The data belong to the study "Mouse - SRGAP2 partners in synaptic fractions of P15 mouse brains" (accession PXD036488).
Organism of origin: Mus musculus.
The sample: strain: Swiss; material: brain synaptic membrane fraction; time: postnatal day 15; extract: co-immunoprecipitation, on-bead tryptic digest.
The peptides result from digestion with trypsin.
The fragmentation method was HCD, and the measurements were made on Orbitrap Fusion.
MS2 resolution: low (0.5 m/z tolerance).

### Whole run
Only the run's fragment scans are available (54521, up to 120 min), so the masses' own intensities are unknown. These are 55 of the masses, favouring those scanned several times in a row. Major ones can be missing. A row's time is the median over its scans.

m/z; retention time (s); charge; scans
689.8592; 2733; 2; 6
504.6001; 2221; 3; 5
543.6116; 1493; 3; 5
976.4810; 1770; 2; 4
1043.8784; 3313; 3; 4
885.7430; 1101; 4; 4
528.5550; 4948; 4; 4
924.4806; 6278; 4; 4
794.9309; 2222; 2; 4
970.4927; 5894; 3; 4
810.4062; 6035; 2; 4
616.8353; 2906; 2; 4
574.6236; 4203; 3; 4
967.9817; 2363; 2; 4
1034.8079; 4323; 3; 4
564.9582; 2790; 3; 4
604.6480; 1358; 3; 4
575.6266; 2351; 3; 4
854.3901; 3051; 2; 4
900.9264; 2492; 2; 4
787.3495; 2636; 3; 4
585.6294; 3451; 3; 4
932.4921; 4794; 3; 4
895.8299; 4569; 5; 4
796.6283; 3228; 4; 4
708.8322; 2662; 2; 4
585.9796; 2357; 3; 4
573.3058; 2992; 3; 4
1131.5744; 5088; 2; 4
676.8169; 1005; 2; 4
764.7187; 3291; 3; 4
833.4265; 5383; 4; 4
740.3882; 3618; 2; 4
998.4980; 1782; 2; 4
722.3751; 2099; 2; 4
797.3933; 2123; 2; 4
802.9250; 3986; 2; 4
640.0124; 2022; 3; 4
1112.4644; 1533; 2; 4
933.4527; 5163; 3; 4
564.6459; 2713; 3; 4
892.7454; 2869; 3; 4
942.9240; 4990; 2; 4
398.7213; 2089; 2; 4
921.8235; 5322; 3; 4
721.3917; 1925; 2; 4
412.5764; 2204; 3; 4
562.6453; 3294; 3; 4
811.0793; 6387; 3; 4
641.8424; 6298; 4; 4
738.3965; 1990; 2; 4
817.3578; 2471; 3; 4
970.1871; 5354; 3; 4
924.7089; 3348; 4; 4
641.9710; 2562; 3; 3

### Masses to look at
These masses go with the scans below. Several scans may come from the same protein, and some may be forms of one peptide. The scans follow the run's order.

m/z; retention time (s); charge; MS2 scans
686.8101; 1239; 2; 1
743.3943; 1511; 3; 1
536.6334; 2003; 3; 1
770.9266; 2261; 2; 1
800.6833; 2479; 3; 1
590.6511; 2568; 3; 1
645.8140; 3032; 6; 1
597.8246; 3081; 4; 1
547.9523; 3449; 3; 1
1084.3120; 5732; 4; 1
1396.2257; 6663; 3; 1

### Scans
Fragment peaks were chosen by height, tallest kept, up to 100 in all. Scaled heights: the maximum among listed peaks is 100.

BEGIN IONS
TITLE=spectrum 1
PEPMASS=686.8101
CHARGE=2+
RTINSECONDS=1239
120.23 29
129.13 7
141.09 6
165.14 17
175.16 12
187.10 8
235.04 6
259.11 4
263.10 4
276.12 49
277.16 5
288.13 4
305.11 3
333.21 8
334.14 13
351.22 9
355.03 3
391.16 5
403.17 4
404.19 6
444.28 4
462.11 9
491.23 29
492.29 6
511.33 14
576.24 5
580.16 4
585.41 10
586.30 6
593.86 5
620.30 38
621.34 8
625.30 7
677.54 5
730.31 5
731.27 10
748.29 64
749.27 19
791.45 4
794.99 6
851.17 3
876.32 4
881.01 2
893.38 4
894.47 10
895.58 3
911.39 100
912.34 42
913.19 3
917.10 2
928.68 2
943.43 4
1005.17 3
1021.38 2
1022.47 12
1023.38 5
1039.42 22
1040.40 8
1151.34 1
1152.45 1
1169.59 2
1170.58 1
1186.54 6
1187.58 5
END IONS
Plausible peptides: {"ADFQYQESQTR": "secure"}
Ions assigned:
120.23,Imm-F
175.16,y1
187.10,b2
259.11,y2-NH3
276.12,y2
334.14,b3
404.19,y3
444.28,b4-H2O
462.11,b4
491.23,y4
492.29,y4 iso1
511.33,y8-H2O 2+
593.86,y9 2+
620.30,y5
621.34,y5 iso1
625.30,b5
730.31,y6-H2O
731.27,y6-NH3
748.29,y6
749.27,y6 iso1
893.38,y7-H2O
911.39,y7
912.34,y7 iso1
1021.38,y8-H2O
1022.47,y8-NH3
1023.38,y8-NH3 iso1
1039.42,y8
1040.40,y8 iso1
1169.59,y9-NH3
1170.58,y9-NH3 iso1
1186.54,y9
1187.58,y9 iso1

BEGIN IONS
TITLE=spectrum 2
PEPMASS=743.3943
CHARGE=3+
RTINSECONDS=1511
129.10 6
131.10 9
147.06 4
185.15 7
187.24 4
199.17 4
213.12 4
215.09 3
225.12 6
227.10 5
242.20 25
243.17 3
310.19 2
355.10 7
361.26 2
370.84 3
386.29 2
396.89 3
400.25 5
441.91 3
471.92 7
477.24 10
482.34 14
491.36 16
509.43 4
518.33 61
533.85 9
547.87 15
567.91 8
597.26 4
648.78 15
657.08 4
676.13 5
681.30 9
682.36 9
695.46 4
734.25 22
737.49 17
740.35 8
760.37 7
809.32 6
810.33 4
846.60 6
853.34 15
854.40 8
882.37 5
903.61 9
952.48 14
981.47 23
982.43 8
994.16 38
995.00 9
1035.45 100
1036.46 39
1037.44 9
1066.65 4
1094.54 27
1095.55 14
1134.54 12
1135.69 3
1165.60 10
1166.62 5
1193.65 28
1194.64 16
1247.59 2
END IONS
Plausible peptides: {"LQPDRGAGSVLVPEQGGYKEK": "probable"}
Ions assigned:
129.10,y1-H2O
147.06,y1
225.12,b2-NH3
242.20,b2
386.29,y3-H2O
441.91,b9 2+
482.34,b10-H2O 2+
491.36,b10 2+
518.33,y9 2+
547.87,b11 2+
567.91,y10 2+
597.26,b12 2+
681.30,y6
809.32,y7
882.37,b9
981.47,b10
982.43,b10 iso1
994.16,y19 2+
1035.45,y9
1036.46,y9 iso1
1094.54,b11
1095.55,b11 iso1
1134.54,y10
1135.69,y10 iso1
1193.65,b12
1194.64,b12 iso1
1247.59,y11

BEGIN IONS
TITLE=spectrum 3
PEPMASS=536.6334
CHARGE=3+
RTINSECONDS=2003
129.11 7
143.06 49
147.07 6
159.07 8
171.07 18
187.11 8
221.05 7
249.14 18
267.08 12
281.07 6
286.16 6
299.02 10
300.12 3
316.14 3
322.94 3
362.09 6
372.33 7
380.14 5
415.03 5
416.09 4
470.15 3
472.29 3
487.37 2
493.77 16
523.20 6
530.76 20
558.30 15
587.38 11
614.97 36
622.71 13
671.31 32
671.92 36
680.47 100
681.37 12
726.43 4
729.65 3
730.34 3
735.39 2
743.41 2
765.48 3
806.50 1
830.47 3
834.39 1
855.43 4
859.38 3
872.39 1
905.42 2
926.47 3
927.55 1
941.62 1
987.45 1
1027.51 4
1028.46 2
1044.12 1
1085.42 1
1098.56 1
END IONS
Plausible peptides: {"EHLIENEVSILRR": "secure"}
Ions assigned:
614.97,y10 2+
622.71,b5
671.31,y11 2+

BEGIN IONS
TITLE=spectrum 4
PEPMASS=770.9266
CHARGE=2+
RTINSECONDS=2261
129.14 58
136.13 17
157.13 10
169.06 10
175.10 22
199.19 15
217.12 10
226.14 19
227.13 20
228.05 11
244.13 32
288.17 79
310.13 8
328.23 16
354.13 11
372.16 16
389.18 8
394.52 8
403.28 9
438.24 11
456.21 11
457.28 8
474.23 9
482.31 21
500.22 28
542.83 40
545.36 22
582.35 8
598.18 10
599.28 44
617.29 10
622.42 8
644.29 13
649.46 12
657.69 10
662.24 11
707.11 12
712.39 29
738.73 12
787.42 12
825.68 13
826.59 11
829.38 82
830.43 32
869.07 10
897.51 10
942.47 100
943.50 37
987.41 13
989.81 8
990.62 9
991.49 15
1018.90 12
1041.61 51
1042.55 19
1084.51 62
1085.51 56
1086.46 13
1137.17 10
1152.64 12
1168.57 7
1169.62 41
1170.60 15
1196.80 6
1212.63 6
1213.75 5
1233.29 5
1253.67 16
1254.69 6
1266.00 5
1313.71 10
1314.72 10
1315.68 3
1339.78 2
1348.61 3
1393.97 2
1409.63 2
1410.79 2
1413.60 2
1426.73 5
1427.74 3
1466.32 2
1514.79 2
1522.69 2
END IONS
Plausible peptides: {"QVTKPSAKQAEPTR": "secure"}
Ions assigned:
157.13,y1-H2O
175.10,y1
542.83,y10 2+
707.11,y13 2+
712.39,b7
829.38,y7
830.43,y7 iso1
987.41,y9
1084.51,y10
1168.57,b11
1212.63,y11
1213.75,y11 iso1
1313.71,y12
1314.72,y12 iso1
1348.61,b13-H2O

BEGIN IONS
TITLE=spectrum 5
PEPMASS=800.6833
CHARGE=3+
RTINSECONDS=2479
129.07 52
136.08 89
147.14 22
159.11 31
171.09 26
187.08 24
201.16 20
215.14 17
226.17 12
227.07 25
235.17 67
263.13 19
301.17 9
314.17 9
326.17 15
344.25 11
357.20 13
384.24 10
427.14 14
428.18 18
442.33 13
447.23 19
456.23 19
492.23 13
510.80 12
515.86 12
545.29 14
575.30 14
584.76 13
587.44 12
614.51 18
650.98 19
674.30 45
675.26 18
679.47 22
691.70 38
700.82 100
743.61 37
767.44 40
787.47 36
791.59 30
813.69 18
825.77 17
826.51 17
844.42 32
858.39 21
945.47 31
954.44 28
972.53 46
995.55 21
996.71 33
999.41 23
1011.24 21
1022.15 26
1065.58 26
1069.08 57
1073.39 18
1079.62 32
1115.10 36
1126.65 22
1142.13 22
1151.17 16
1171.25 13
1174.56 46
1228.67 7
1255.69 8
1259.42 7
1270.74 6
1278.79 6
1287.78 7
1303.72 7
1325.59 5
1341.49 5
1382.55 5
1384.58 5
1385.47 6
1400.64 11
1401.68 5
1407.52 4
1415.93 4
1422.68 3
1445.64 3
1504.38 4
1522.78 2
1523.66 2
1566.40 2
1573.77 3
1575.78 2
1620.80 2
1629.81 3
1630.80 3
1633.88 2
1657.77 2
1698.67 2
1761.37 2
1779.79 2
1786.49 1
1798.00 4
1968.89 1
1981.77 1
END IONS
Plausible peptides: {"VYNDGYDDDNYDYIVKNGEK as its M+1 isotope": "secure"}
Ions assigned:
129.07,y1-H2O
136.08,Imm-Y
147.14,y1
235.17,a2
263.13,b2
447.23,y4
492.23,b4
575.30,y5
674.30,y6
675.26,y6 iso1
767.44,y19 3+
787.47,y7
844.42,y14 2+
945.47,y16-H2O 2+
954.44,y16 2+
1065.58,y9
1069.08,y18 2+
1171.25,b10
1228.67,y10
1325.59,y11-NH3

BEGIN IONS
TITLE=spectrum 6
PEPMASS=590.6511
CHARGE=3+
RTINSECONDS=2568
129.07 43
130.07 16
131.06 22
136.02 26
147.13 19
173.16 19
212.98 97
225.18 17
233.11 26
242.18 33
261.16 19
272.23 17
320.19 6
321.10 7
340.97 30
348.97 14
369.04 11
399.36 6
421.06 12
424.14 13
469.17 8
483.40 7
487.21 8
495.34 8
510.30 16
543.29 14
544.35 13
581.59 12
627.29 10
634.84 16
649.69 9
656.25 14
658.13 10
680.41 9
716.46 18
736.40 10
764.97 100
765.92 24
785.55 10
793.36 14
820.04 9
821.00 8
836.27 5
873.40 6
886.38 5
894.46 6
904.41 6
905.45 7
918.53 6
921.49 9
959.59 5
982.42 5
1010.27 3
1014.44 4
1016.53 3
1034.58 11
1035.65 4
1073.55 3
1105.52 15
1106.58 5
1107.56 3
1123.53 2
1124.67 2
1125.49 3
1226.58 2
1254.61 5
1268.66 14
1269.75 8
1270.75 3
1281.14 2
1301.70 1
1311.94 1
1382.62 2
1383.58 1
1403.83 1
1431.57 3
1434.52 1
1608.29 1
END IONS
Plausible peptides: {"IQPYYALQHSFFKK": "secure"}
Ions assigned:
129.07,y1-H2O
136.02,Imm-Y
147.13,y1
225.18,b2-NH3
242.18,b2
321.10,b3-H2O
510.30,y12 3+
634.84,y10 2+
656.25,y5
716.46,y11 2+
736.40,b6
764.97,y12 2+
793.36,y6
820.04,y13-H2O 2+
904.41,y7-NH3
921.49,y7
959.59,b8-H2O
1016.53,y8-H2O
1034.58,y8
1035.65,y8 iso1
1105.52,y9
1106.58,y9 iso1
1268.66,y10
1269.75,y10 iso1
1431.57,y11

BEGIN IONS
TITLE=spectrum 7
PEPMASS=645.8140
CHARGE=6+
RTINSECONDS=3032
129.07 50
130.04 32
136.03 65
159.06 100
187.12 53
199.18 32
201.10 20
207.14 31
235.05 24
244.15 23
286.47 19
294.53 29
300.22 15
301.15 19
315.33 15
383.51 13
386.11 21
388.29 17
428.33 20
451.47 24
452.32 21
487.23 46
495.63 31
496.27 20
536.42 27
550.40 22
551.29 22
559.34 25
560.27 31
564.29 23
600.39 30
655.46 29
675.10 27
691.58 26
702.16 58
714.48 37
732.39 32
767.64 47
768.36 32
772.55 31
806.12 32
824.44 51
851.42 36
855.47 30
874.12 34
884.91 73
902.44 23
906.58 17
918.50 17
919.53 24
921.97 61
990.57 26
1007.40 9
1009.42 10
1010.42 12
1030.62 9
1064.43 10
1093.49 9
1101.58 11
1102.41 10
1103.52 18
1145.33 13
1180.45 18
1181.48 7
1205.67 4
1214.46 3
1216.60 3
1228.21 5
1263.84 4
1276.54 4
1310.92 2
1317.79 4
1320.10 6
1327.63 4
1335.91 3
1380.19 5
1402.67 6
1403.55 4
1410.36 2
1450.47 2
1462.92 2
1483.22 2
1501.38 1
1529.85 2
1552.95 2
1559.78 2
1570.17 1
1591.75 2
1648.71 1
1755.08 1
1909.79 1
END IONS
Plausible peptides: {"TRQTLNSTWQGTDLMHNHVLADDDQSSLDSLGRR as its M+2 isotope": "probable"}
Ions assigned:
159.06,Imm-W
244.15,b4 2+
301.15,b5 2+
386.11,b3
388.29,y3
487.23,b4
600.39,b5
675.10,y12 2+
714.48,b6
732.39,y13 2+
824.44,y15 2+
874.12,y16 2+
884.91,y24 3+
902.44,b8
990.57,y9
1101.58,y10-NH3
1317.79,y24-H2O 2+
1483.22,b26 2+

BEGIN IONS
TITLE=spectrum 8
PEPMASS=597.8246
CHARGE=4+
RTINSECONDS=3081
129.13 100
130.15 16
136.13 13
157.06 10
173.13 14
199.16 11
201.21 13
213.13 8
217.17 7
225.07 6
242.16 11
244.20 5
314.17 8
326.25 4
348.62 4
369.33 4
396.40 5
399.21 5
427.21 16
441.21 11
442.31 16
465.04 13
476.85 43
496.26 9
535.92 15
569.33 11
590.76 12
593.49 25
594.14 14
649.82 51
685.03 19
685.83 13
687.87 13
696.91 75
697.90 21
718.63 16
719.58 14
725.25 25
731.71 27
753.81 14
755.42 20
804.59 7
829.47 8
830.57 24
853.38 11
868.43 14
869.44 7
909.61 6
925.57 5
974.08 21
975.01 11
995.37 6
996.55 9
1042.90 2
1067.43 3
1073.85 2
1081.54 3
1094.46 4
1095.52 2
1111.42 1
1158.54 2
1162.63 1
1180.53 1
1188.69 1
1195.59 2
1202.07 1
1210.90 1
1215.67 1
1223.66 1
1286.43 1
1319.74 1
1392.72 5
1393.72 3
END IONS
Plausible peptides: {"KLSLPTDLKPDLDVKDNSFSR": "secure"}
Ions assigned:
157.06,y1-H2O
225.07,b2-NH3
242.16,b2
244.20,y2-H2O
442.31,b4
465.04,y12 3+
476.85,y8 2+
496.26,y4
590.76,y10 2+
593.49,prec-H2O 4+
649.82,y17 3+
696.91,y12 2+
725.25,y6
755.42,b7
853.38,y7
868.43,b8
869.44,b8 iso1
925.57,y16 2+
974.08,y17 2+
996.55,b9
1067.43,y9
1073.85,y19 2+
1180.53,y10
1392.72,y12
1393.72,y12 iso1

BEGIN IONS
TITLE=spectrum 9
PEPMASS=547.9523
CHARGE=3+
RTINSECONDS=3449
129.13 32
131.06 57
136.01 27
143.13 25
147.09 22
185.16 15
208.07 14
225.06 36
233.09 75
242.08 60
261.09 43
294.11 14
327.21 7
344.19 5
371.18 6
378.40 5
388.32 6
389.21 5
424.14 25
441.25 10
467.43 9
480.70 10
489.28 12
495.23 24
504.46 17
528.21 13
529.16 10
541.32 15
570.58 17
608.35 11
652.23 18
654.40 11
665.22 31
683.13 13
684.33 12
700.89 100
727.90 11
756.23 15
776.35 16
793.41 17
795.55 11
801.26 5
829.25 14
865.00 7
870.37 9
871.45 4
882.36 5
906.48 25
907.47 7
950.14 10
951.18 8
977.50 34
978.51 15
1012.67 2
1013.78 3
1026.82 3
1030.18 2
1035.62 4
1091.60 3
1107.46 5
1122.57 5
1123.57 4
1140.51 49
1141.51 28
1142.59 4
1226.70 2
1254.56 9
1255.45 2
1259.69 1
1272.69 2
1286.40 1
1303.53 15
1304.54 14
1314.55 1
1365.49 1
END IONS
Compared with scan 6, the neutral mass is about 128.10 Da lighter. The peaks in common include scan 6's b2 and y1. Shifted by that mass, divided by the ion's charge: that scan's y5 to 528.21 (y4 here), y7 to 793.41 (y6 here), y8 to 906.48 (y7 here), y10 to 1140.51 (y9 here), y10 2+ to 570.58 (y9 2+ here).
Plausible peptides: {"IQPYYALQHSFFK": "secure"}
Ions assigned:
129.13,y1-H2O
136.01,Imm-Y
147.09,y1
225.06,b2-NH3
242.08,b2
294.11,y2
388.32,y6-H2O 2+
424.14,y3-NH3
441.25,y3
489.28,y8 2+ or b8 2+
528.21,y4
570.58,y9 2+
652.23,y10 2+
665.22,b5 or y5
700.89,y11 2+
776.35,y6-NH3
793.41,y6
906.48,y7
907.47,y7 iso1
977.50,y8 or b8
1122.57,y9-H2O
1140.51,y9
1141.51,y9 iso1
1303.53,y10
1304.54,y10 iso1

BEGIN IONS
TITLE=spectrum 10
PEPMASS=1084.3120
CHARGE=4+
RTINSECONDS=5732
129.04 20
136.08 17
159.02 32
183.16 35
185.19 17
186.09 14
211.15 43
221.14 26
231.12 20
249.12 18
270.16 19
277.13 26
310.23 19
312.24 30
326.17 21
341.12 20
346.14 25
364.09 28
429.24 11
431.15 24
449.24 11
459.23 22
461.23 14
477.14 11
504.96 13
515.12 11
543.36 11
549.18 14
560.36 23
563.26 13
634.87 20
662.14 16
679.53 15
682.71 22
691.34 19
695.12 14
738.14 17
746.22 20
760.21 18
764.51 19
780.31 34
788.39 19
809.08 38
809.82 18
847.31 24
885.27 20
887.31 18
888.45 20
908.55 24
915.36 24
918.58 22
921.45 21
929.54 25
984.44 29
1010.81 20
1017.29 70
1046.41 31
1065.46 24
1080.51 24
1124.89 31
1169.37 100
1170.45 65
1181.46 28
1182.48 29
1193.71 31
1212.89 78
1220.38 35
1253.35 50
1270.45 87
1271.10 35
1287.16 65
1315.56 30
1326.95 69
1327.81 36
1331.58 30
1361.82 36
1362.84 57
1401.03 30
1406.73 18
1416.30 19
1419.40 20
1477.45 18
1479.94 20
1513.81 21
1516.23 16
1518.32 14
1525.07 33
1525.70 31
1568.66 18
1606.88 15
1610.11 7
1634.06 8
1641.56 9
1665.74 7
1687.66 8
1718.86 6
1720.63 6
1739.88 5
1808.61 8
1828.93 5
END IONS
Plausible peptides: {"FESITTNGDSFSPDLALDSPGTDHFVIIAQLKEEVATLKK": "secure"}
Ions assigned:
129.04,y1-H2O
249.12,a2
277.13,b2
346.14,b3-H2O
364.09,b3
449.24,a4
459.23,b4-H2O or y8 2+
477.14,b4
543.36,y5-NH3
560.36,y5
679.53,b6 or y12 2+
788.39,y7
809.08,y22 3+
847.31,y23 3+
1017.29,y28 3+
1169.37,y21 2+
1181.46,b11-H2O or y33 3+
1182.48,b11-NH3
1212.89,y22 2+
1253.35,b24 2+ or y35 3+
1270.45,y23 2+
1287.16,y36 3+ or y11
1326.95,y24 2+ or b25 2+
1525.07,y28 2+ or b29 2+
1568.66,y29 2+
1665.74,b16-NH3
1828.93,y34 2+

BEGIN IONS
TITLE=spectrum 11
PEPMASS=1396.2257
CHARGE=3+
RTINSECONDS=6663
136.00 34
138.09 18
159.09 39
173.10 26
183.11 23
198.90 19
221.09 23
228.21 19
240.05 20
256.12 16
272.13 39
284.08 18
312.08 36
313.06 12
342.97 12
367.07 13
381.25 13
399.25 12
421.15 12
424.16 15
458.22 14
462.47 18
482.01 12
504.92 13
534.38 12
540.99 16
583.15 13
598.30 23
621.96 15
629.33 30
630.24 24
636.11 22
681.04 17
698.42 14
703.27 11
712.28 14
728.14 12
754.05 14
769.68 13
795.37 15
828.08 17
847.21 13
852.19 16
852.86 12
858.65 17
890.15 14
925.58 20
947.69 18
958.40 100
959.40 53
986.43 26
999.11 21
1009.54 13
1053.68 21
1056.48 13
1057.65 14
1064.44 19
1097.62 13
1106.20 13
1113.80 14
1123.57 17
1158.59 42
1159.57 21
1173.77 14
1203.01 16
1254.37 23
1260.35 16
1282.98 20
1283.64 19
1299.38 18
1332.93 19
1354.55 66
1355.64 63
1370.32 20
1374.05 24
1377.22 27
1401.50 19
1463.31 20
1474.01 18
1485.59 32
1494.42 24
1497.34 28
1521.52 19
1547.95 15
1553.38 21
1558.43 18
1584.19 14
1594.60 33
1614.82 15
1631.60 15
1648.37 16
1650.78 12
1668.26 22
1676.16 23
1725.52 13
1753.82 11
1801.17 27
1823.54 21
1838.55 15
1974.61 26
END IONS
Plausible peptides: no peptide assigned

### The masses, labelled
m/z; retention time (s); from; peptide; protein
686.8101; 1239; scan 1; ADFQYQESQTR; Fam76a
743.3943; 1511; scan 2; LQPDRGAGSVLVPEQGGYKEK; Traf3
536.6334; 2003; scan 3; EHLIENEVSILRR; Dclk2
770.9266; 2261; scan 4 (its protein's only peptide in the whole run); QVTKPSAKQAEPTR; Triobp (rests on one peptide)
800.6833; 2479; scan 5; VYNDGYDDDNYDYIVKNGEK as its M+1 isotope; Dyrk1a
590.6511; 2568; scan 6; IQPYYALQHSFFKK; Dyrk1a
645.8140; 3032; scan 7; TRQTLNSTWQGTDLMHNHVLADDDQSSLDSLGRR as its M+2 isotope; Arhgef7
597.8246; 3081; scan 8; KLSLPTDLKPDLDVKDNSFSR; Stxbp5
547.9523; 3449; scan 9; IQPYYALQHSFFK; Dyrk1a
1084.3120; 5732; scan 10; FESITTNGDSFSPDLALDSPGTDHFVIIAQLKEEVATLKK; Fam76a
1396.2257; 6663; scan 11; unassigned; -

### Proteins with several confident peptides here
- Scans 1 and 10: 2 peptides of Protein FAM76A (Fam76a, Q922G2). These scans cover residues 191-230 and 251-261 of its 307 residues.
- Scans 5, 6 and 9: 3 peptides of Dual specificity tyrosine-phosphorylation-regulated kinase 1A (Dyrk1a, Q61214). These scans cover residues 135-154 and 468-481 of its 763 residues.